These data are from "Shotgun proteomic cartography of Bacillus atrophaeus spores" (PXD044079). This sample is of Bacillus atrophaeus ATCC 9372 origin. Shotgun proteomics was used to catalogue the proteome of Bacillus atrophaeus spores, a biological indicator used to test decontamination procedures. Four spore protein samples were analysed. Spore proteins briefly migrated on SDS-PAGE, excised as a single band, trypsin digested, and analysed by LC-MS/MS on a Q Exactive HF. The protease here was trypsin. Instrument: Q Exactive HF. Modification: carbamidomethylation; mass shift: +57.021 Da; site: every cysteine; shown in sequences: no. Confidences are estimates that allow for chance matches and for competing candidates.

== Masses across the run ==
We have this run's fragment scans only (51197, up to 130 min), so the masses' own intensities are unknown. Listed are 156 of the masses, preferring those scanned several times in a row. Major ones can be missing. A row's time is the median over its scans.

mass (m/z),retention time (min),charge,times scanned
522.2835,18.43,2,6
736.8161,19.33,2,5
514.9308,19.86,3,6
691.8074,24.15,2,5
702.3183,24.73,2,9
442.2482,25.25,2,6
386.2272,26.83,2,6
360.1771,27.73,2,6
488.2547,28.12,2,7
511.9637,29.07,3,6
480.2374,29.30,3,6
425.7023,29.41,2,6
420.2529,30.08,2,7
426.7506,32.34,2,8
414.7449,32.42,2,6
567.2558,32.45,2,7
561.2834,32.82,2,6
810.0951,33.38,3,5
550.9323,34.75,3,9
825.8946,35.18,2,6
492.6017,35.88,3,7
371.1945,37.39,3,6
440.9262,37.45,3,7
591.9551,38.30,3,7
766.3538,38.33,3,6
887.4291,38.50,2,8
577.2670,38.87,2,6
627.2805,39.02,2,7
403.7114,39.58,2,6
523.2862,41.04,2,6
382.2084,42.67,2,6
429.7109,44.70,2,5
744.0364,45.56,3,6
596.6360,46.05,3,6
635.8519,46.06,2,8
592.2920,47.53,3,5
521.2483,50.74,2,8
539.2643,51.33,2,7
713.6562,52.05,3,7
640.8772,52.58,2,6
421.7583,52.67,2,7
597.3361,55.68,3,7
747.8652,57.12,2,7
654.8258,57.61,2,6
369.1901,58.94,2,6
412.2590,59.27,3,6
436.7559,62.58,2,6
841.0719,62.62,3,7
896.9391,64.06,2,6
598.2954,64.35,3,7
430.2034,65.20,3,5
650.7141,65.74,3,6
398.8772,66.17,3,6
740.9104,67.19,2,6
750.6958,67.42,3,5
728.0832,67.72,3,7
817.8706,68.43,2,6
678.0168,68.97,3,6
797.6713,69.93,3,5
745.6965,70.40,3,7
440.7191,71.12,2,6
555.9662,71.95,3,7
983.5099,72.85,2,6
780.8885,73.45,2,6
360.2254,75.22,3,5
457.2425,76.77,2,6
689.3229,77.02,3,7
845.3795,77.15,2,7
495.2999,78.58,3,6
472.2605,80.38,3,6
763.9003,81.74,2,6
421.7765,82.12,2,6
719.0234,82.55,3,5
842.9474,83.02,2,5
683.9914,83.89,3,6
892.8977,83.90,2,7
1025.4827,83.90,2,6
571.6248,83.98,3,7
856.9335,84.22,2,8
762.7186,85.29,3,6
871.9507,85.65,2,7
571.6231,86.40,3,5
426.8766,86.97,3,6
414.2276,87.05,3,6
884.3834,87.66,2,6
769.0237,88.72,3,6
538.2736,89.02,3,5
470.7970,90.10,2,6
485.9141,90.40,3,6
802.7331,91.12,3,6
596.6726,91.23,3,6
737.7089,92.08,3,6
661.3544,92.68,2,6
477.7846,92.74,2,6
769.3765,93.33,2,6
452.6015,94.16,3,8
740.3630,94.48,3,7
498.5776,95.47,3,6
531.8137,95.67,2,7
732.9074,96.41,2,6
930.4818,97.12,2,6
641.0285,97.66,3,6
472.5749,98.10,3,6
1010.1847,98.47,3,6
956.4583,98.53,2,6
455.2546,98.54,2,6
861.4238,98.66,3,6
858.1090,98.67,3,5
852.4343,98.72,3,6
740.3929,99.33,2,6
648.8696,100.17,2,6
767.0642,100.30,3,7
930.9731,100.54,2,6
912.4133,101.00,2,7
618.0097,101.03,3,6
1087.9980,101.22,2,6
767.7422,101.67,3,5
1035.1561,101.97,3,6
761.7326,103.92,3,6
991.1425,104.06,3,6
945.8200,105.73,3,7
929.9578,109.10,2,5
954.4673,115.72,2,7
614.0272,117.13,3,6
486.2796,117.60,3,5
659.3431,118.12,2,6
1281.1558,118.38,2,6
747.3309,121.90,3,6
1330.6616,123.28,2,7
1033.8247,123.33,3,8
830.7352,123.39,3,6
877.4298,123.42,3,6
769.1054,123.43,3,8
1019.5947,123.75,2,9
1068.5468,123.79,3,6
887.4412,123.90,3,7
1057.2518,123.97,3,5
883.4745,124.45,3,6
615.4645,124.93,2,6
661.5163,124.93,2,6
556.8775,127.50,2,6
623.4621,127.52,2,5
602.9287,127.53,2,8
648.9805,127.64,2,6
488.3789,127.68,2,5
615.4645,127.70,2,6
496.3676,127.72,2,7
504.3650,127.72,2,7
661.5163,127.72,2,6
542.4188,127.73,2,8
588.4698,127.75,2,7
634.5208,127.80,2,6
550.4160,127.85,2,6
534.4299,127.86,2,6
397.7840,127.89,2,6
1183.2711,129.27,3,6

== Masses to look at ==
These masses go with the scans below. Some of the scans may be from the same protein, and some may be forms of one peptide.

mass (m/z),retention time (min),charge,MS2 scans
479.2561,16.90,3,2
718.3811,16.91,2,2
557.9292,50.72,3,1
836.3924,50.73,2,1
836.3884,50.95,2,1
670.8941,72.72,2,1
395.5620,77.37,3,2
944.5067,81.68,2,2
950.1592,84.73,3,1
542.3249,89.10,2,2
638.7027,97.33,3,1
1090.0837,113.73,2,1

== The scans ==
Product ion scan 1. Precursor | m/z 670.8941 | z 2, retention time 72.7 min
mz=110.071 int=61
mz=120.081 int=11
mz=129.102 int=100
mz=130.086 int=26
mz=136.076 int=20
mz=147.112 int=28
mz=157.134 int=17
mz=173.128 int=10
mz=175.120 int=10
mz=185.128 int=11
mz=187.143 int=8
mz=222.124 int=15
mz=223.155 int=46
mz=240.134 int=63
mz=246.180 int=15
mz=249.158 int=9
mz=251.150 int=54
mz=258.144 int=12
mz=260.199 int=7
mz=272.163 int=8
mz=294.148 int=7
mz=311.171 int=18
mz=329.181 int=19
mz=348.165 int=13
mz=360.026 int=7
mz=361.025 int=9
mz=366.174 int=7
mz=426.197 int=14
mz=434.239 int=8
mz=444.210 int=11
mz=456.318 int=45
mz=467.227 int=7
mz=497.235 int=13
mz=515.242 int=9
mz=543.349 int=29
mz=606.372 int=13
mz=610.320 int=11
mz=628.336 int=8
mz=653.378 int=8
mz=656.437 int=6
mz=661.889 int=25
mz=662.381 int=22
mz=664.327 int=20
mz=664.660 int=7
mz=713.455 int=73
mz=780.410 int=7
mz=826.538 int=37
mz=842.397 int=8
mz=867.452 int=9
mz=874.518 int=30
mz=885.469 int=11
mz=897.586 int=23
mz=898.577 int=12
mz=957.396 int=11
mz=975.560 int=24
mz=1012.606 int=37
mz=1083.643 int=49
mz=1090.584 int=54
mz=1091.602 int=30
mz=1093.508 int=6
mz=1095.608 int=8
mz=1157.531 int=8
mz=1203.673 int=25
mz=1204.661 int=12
Interpreted peaks: y(1)-H2O (129.102), y(1)-NH3 (130.086), y(1) (147.112), int. AL-CO (157.134), int. AL (185.128), b(2)-H2O (240.134), y(2) (246.180), b(2) (258.144), b(3)-H2O (311.171), b(3) (329.181), b(4)-H2O (426.197), b(4) (444.210), y(4) (456.318), b(5)-H2O (497.235), b(5) (515.242), y(5) (543.349), y(12)++ (606.372), b(6)-H2O (610.320), b(6) (628.336), y(6) (656.437), p-H2O++ (661.889), p-NH3++ (662.381), y(7) (713.455), y(8) (826.538), b(9)-H2O (867.452), b(9) (885.469), y(9) (897.586), y(10) (1012.606), y(11) (1083.643), b(11) (1095.608)
Potential peptides:
  EKADALGLSPLVK (99%)
Source protein: acetyl-CoA C-acyltransferase (BATR1942_14335, A0ABM5M0X5)

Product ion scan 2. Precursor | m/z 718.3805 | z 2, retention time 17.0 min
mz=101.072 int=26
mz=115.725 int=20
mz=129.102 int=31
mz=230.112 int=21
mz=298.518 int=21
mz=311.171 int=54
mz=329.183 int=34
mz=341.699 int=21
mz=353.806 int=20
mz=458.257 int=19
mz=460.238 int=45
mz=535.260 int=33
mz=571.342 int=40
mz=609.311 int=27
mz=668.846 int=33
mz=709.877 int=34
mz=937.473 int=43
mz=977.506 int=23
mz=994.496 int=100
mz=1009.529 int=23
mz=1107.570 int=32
Interpreted peaks: imm. Q (101.072), y(1)-H2O (129.102), int. TQ (230.112), b(3)-H2O (311.171), b(3) (329.183), y(4) (460.238), y(11)-H2O++ (609.311), y(12)++ (668.846), p-NH3++ (709.877), y(8) (937.473), y(9) (994.496), y(10) (1107.570)
Potential peptides:
  VTQIGPDHKPSEK (90%)
Source protein: acetyl-CoA C-acyltransferase (BATR1942_14335, A0ABM5M0X5)

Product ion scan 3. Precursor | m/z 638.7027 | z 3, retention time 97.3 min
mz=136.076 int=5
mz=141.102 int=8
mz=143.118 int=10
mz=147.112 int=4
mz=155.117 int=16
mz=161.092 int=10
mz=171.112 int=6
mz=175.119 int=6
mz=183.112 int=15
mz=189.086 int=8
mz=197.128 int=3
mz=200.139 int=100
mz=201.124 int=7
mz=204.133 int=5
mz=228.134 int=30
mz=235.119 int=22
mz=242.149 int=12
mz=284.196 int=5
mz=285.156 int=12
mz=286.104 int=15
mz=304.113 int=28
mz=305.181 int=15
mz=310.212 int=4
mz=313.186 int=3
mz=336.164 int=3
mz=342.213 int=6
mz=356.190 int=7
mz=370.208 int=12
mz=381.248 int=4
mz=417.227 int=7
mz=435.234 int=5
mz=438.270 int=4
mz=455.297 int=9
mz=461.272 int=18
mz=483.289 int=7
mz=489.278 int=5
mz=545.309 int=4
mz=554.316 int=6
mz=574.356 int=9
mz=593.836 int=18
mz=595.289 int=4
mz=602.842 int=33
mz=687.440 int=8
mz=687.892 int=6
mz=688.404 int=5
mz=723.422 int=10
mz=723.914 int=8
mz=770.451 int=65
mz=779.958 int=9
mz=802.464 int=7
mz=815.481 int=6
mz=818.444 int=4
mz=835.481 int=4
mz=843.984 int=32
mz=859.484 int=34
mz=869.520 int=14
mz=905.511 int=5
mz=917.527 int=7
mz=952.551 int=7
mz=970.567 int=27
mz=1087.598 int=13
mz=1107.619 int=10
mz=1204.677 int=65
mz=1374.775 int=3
Interpreted peaks: int. IG-CO (143.118), int. IG (171.112), y(1) (175.119), int. TV-H2O (183.112), int. VP (197.128), a(2) (200.139), int. TV (201.124), b(2) (228.134), int. PH (235.119), int. IGA (242.149), b(3) (285.156), int. GALA (313.186), int. PHT (336.164), b(4) (356.190), int. VPAI (381.248), int. PHTV (435.234), y(4) (489.278), y(10)-H2O++ (545.309), y(10)++ (554.316), y(11)-H2O++ (593.836), y(11)++ (602.842), y(13)++ (687.892), y(7) (770.451), y(15)++ (779.958), y(16)++ (815.481), y(17)++ (843.984), y(8) (869.520), y(9)-H2O (952.551), y(9) (970.567), y(10) (1107.619), y(11) (1204.677), y(13) (1374.775)
Potential peptides:
  NIGALAGLPHTVPAITVNR (99%)
Source protein: acetyl-CoA C-acyltransferase (BATR1942_14335, A0ABM5M0X5)
Further peaks fit a co-eluting peptide: TSDLGDLIGVTGK, 2+, precursor 638.34. Ions: y(1) (147.112), b(2) (189.086), y(2) (204.133), b(3) (304.113), y(3) (305.181), y(5) (461.272), y(6) (574.356), y(7) (687.440), y(8) (802.464), y(9) (859.484), y(11) (1087.598)

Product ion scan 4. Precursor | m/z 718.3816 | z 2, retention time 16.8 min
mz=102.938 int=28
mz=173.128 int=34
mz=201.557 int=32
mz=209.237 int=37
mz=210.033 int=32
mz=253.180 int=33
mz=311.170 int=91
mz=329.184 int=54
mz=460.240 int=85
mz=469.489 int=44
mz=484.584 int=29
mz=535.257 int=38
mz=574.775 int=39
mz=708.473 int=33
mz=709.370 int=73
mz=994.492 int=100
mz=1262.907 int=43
Same precursor as scan 2 and at about the same time. The peaks in common include that scan's b(3), y(4) and y(9).
Interpreted peaks: a(2) (173.128), b(3)-H2O (311.170), b(3) (329.184), y(4) (460.240), p-H2O++ (709.370), y(9) (994.492)
Potential peptides:
  VTQIGPDHKPSEK (90%)
Source protein: acetyl-CoA C-acyltransferase (BATR1942_14335, A0ABM5M0X5)

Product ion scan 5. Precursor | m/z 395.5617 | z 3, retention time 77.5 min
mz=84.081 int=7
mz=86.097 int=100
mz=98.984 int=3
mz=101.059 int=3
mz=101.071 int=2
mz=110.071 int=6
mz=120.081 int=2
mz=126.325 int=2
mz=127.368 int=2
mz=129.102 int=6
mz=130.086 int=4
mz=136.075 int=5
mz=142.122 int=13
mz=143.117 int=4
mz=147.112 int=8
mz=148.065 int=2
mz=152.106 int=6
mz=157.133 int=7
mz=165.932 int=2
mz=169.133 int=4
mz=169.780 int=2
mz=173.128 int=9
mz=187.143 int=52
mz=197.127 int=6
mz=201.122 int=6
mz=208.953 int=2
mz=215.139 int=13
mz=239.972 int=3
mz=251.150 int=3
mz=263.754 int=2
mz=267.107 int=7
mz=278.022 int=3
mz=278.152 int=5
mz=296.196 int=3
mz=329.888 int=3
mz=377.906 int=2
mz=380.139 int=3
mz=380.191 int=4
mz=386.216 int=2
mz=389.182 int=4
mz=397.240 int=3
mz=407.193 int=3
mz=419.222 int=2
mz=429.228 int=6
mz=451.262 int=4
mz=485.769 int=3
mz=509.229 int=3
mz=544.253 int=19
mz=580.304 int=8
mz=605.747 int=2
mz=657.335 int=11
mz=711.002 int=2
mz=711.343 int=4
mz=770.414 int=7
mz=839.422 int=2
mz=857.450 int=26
Interpreted peaks: imm. K-NH3 (84.081), imm. L/I (86.097), imm. H (110.071), y(1)-H2O (129.102), y(1)-NH3 (130.086), y(1) (147.112), int. LS-CO (173.128), a(2) (187.143), b(2)-H2O (197.127), int. LS (201.122), b(2) (215.139), int. IH (251.150), int. HE (267.107), y(2) (278.152), int. IHE (380.191), y(3)-H2O (389.182), b(4)-H2O (397.240), y(3) (407.193), y(7)++ (429.228), int. SLIH (451.262), y(8)++ (485.769), y(4) (544.253), y(5) (657.335), y(6) (770.414), y(7) (857.450)
Potential peptides:
  LTLSLIHEMK (99%)
Source protein: acetyl-CoA C-acyltransferase (BATR1942_14335, A0ABM5M0X5)

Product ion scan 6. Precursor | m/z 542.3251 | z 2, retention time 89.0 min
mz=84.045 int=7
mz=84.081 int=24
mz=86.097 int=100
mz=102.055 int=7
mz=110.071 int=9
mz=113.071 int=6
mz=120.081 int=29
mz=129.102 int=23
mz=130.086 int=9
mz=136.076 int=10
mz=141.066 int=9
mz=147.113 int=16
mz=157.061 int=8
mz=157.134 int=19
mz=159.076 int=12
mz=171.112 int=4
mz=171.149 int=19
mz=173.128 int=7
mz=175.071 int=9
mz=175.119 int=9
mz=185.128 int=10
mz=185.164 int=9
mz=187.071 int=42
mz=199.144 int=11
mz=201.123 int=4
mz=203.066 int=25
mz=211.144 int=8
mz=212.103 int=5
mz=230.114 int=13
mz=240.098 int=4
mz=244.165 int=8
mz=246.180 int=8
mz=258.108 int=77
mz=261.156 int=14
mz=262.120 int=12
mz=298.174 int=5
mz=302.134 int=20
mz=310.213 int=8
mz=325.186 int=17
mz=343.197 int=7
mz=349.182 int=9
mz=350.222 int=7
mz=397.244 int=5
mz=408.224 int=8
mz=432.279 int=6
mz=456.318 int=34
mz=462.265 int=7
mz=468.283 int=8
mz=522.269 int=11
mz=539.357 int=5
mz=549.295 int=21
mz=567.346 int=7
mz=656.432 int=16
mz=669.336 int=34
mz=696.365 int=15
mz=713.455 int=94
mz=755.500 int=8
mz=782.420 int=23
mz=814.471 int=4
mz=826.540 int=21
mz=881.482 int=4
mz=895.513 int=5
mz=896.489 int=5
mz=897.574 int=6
Relative to scan 1, the neutral mass is about 257.14 Da lighter. Recurring here: scan 1's y(1), y(2), y(4), y(6), y(7), y(8) and y(9). Moved by the same mass: that scan's b(4) to 187.071 (b(2) here), b(5) to 258.108 (b(3) here).
Interpreted peaks: imm. K-NH3 (84.081), imm. L/I (86.097), y(1)-H2O (129.102), y(1)-NH3 (130.086), y(1) (147.113), int. AL-CO (157.134), a(2) (159.076), int. LG (171.112), int. LS-CO (173.128), int. AL (185.128), b(2) (187.071), int. LS (201.123), int. PL (211.144), a(3) (230.114), b(3)-H2O (240.098), y(2) (246.180), b(3) (258.108), int. LSP (298.174), int. PLV (310.213), int. SPLV (397.244), y(4) (456.318), y(6) (656.432), y(7) (713.455), y(8) (826.540), y(9) (897.574)
Potential peptides:
  ADALGLSPLVK (99%)
Source protein: acetyl-CoA C-acyltransferase (BATR1942_14335, A0ABM5M0X5)

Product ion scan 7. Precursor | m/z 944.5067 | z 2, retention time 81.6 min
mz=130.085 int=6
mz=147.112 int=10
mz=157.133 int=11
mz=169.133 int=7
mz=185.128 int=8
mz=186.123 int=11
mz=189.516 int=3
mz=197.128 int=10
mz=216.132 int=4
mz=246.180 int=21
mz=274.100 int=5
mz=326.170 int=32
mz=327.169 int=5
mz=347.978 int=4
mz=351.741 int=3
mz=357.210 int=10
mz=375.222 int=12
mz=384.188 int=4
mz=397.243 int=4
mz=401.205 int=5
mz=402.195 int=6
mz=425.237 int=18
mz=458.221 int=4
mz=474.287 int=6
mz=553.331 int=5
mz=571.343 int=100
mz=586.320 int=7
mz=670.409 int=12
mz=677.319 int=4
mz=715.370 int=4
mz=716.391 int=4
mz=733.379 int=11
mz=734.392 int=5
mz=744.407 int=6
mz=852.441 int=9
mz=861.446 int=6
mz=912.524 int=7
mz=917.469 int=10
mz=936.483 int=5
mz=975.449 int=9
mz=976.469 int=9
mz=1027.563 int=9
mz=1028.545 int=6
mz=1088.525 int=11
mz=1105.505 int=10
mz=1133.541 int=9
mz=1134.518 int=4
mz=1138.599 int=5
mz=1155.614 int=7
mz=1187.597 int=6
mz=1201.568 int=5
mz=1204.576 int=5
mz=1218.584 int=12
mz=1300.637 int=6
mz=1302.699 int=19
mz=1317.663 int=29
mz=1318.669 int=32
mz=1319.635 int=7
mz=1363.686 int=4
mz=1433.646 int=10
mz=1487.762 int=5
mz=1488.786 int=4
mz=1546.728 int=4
Interpreted peaks: y(1)-NH3 (130.085), y(1) (147.112), a(2) (157.133), int. VP-CO (169.133), b(2) (185.128), int. GK (186.123), int. VP (197.128), y(2) (246.180), int. SEG (274.100), int. PVE (326.170), y(3)-H2O (357.210), y(3) (375.222), b(4) (401.205), int. SEGK (402.195), int. VPVE (425.237), b(5) (458.221), y(4) (474.287), y(5)-H2O (553.331), y(5) (571.343), b(6) (586.320), y(6) (670.409), b(7)-H2O (715.370), b(7) (733.379), y(13)++ (744.407), y(15)++ (852.441), b(8) (861.446), y(8) (912.524), b(9) (976.469), y(9) (1027.563), b(10) (1105.505), y(10)-NH3 (1138.599), y(10) (1155.614), b(11)-NH3 (1201.568), b(11) (1218.584), b(12)-NH3 (1300.637), y(11) (1302.699), b(12) (1317.663), b(12) isotope (1318.669)
Potential peptides:
  AISEGKFQDEIVPVEVK (99%)
Source protein: acetyl-CoA C-acyltransferase (BATR1942_14335, A0ABM5M0X5)

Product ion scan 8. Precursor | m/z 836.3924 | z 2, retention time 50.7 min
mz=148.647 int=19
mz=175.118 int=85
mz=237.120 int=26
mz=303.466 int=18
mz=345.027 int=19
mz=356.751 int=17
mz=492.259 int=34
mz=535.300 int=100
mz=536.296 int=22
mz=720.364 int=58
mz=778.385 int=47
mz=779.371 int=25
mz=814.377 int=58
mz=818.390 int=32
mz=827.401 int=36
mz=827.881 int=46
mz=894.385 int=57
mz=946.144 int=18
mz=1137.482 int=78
Interpreted peaks: y(1) (175.118), a(2) (237.120), y(5) (535.300), y(7) (778.385), b(7) (779.371), p-NH3++ (827.881), b(8) (894.385), b(10) (1137.482)
Potential peptides:
  TYGVSRDDQDAFAAR (90%)
Source protein: acetyl-CoA C-acyltransferase (BATR1942_14335, A0ABM5M0X5)

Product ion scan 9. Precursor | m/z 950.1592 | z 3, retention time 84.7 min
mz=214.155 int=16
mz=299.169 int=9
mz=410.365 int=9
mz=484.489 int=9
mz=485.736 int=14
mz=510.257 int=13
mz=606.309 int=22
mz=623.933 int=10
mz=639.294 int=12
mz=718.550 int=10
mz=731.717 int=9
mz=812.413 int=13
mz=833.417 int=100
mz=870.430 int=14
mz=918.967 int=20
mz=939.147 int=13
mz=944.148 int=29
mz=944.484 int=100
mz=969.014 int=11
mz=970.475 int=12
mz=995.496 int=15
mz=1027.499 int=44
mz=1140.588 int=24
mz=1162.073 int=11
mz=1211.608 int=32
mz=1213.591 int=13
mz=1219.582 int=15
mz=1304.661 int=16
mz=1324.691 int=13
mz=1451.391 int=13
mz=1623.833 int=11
Interpreted peaks: a(2) (214.155), b(3) (299.169), y(9)++ (485.736), b(5)-NH3 (510.257), y(12)++ (606.309), b(6)-NH3 (639.294), y(17)++ (812.413), y(8) (833.417), y(19)++ (918.967), p-H2O+++ (944.148), p-NH3+++ (944.484), y(9) (970.475), b(9)-NH3 (995.496), y(10) (1027.499), y(11) (1140.588), y(12) (1211.608), b(24)-NH3++ (1213.591), y(13) (1324.691), y(17) (1623.833)
Potential peptides:
  QLGIDEEKVNVNGGAIALGHPLGCTGTK (90%)
Source protein: acetyl-CoA C-acyltransferase (BATR1942_14335, A0ABM5M0X5)

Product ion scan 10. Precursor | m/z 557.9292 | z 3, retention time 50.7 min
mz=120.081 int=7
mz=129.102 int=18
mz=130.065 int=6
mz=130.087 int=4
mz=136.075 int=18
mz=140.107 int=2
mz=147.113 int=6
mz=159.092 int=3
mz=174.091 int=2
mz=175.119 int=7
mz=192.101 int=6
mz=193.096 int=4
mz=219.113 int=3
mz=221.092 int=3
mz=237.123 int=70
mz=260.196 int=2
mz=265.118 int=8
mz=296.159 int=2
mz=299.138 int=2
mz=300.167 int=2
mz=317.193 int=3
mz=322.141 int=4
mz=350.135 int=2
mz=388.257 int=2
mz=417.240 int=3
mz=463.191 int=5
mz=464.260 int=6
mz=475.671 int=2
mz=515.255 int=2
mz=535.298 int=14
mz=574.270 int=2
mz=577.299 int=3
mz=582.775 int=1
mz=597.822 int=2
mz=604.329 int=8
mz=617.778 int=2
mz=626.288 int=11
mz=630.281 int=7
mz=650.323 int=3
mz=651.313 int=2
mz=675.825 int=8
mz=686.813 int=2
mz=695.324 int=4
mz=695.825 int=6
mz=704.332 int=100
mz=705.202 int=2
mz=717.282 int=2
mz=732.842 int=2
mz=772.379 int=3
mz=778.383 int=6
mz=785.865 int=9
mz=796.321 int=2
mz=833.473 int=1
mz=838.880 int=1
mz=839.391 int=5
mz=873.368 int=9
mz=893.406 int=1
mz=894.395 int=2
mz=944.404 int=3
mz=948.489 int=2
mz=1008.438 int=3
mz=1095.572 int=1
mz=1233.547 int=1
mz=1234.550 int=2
Same neutral mass as scan 8, at another charge and at about the same time. The peaks in common include that scan's b(8), y(1), y(5) and y(7).
Interpreted peaks: imm. F (120.081), imm. Y (136.075), y(1) (175.119), int. YG-CO (193.096), int. AF (219.113), int. YG (221.092), a(2) (237.123), b(2) (265.118), y(3)-NH3 (300.167), y(3) (317.193), b(3) (322.141), y(4) (464.260), y(5) (535.298), y(10)++ (582.775), y(11)-NH3++ (617.778), y(11)++ (626.288), y(6) (650.323), y(12)++ (675.825), y(13)-H2O++ (695.324), y(13)-NH3++ (695.825), y(13)++ (704.332), y(7) (778.383), y(14)++ (785.865), y(8) (893.406), b(8) (894.395), y(9) (1008.438), y(11)-NH3 (1234.550)
Potential peptides:
  TYGVSRDDQDAFAAR (99%)
Source protein: acetyl-CoA C-acyltransferase (BATR1942_14335, A0ABM5M0X5)
Further peaks fit a co-eluting peptide: KGYEVFDTKTDGAIK, 3+, precursor 557.96. Ions: y(1) (147.113), y(2) (260.196), y(4) (388.257), b(5) (577.299), y(6) (604.329), y(8) (833.473), b(7) (839.391), y(10) (1095.572)

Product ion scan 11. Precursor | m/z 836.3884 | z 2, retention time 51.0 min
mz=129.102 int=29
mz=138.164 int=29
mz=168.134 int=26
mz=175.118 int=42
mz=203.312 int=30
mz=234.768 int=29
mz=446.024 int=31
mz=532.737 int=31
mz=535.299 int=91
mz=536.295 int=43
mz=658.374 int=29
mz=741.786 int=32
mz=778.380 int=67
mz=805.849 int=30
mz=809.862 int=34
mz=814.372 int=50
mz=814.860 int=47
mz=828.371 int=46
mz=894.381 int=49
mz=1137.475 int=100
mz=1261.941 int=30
Same neutral mass as scan 10, at another charge and at about the same time. The peaks in common include that scan's b(8), y(1), y(5) and y(7).
Interpreted peaks: y(1) (175.118), y(5) (535.299), y(7) (778.380), b(8) (894.381), b(10) (1137.475)
Potential peptides:
  TYGVSRDDQDAFAAR (60%)
Source protein: acetyl-CoA C-acyltransferase (BATR1942_14335, A0ABM5M0X5), if the peptide is right

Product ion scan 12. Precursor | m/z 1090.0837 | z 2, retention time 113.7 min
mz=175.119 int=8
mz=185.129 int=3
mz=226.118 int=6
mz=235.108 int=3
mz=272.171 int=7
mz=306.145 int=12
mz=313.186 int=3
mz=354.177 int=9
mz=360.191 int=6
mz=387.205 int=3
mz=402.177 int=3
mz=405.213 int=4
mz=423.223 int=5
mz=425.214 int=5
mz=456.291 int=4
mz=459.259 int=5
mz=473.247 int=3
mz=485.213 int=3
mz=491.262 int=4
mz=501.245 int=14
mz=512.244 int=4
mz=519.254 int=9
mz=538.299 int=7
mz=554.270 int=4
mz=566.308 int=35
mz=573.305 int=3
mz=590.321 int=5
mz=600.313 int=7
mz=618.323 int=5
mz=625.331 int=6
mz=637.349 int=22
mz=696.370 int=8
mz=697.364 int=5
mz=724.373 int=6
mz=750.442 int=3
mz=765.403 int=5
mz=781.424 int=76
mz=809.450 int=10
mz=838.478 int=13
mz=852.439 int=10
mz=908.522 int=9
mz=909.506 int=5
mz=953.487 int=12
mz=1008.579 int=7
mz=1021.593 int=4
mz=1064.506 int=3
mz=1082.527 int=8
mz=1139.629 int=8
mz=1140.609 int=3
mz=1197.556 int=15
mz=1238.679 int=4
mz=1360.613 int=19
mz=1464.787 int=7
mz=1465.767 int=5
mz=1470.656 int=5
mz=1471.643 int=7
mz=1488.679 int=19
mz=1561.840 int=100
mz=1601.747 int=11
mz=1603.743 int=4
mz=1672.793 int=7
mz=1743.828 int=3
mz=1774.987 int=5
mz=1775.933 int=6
Interpreted peaks: y(1) (175.119), int. AI (185.129), b(2) (235.108), y(2) (272.171), b(3) (306.145), int. VGGV (313.186), b(4)-H2O (387.205), b(4) (405.213), int. VPPE (423.223), y(4) (456.291), a(6) (491.262), b(6)-H2O (501.245), b(6) (519.254), b(7)-H2O (600.313), b(7) (618.323), b(8)-H2O (697.364), y(15)++ (781.424), y(8) (838.478), y(10) (1008.579), y(11) (1139.629), y(14) (1464.787), y(15) (1561.840)
Potential peptides:
  SFAVGGVPPEVMGIGPVEAIPR (99%)
Source protein: acetyl-CoA C-acyltransferase (BATR1942_14335, A0ABM5M0X5)

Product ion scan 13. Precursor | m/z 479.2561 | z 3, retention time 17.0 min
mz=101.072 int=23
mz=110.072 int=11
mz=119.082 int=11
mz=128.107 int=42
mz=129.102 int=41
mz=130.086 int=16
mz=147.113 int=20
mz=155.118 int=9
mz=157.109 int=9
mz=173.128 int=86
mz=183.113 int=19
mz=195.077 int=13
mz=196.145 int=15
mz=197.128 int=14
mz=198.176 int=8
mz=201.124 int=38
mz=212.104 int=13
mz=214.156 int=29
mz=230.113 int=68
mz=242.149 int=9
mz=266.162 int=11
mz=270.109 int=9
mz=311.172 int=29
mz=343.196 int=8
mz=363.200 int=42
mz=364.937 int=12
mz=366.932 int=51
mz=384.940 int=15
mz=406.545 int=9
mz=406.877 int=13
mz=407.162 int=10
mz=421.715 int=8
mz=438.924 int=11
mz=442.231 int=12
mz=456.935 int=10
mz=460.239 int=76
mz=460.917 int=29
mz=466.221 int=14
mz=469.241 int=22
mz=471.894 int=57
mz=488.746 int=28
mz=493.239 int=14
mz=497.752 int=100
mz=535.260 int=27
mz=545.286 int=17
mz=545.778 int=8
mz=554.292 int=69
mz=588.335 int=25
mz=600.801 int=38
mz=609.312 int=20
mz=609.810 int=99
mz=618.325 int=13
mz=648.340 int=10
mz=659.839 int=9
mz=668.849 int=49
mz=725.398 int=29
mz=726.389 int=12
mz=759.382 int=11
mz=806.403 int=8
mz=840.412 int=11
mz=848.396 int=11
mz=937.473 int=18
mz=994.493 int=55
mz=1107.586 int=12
The same neutral mass as scan 2, in a different charge state and at about the same time. Shared peaks include that scan's y(4), y(8), y(9), y(10) and y(12)++.
Interpreted peaks: imm. Q (101.072), imm. H (110.072), y(1)-H2O (129.102), y(1)-NH3 (130.086), y(1) (147.113), a(2) (173.128), b(2)-H2O (183.113), b(2) (201.124), int. TQ-H2O (212.104), int. QI-CO (214.156), int. TQ (230.113), int. QI (242.149), int. HK (266.162), int. GPD (270.109), b(3)-H2O (311.172), int. TQI (343.196), y(6)++ (363.200), y(4)-H2O (442.231), y(4) (460.239), y(8)++ (469.241), y(9)-H2O++ (488.746), y(9)++ (497.752), y(10)-H2O++ (545.286), y(10)-NH3++ (545.778), y(10)++ (554.292), y(5) (588.335), y(11)-H2O++ (609.312), y(11)-NH3++ (609.810), y(11)++ (618.325), y(12)-H2O++ (659.839), y(12)++ (668.849), y(6) (725.398), y(7) (840.412), y(8) (937.473), y(9) (994.493), y(10) (1107.586)
Potential peptides:
  VTQIGPDHKPSEK (99%)
Source protein: acetyl-CoA C-acyltransferase (BATR1942_14335, A0ABM5M0X5)

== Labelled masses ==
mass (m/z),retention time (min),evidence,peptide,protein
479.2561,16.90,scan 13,VTQIGPDHKPSEK,acetyl-CoA C-acyltransferase (A0ABM5M0X5)
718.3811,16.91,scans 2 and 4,VTQIGPDHKPSEK,acetyl-CoA C-acyltransferase (A0ABM5M0X5)
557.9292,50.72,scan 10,TYGVSRDDQDAFAAR,acetyl-CoA C-acyltransferase (A0ABM5M0X5)
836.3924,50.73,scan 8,TYGVSRDDQDAFAAR,acetyl-CoA C-acyltransferase (A0ABM5M0X5)
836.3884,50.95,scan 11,TYGVSRDDQDAFAAR (uncertain),"acetyl-CoA C-acyltransferase (A0ABM5M0X5), if the peptide is right"
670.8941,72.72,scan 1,EKADALGLSPLVK,acetyl-CoA C-acyltransferase (A0ABM5M0X5)
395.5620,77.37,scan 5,LTLSLIHEMK,acetyl-CoA C-acyltransferase (A0ABM5M0X5)
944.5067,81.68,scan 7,AISEGKFQDEIVPVEVK,acetyl-CoA C-acyltransferase (A0ABM5M0X5)
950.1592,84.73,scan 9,QLGIDEEKVNVNGGAIALGHPLGCTGTK,acetyl-CoA C-acyltransferase (A0ABM5M0X5)
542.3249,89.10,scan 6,ADALGLSPLVK,acetyl-CoA C-acyltransferase (A0ABM5M0X5)
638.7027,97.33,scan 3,NIGALAGLPHTVPAITVNR,acetyl-CoA C-acyltransferase (A0ABM5M0X5)
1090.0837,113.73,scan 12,SFAVGGVPPEVMGIGPVEAIPR,acetyl-CoA C-acyltransferase (A0ABM5M0X5)

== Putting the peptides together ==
- Scans 1, 2, 3, 4, 5, 6, 7, 8, 9, 10, 12 and 13: 9 peptides of acetyl-CoA C-acyltransferase (BATR1942_14335, A0ABM5M0X5). These scans cover residues 70-88, 157-171, 179-208, 261-273, 276-297 and 328-365 of its 391 residues. Scan 11 may belong here too.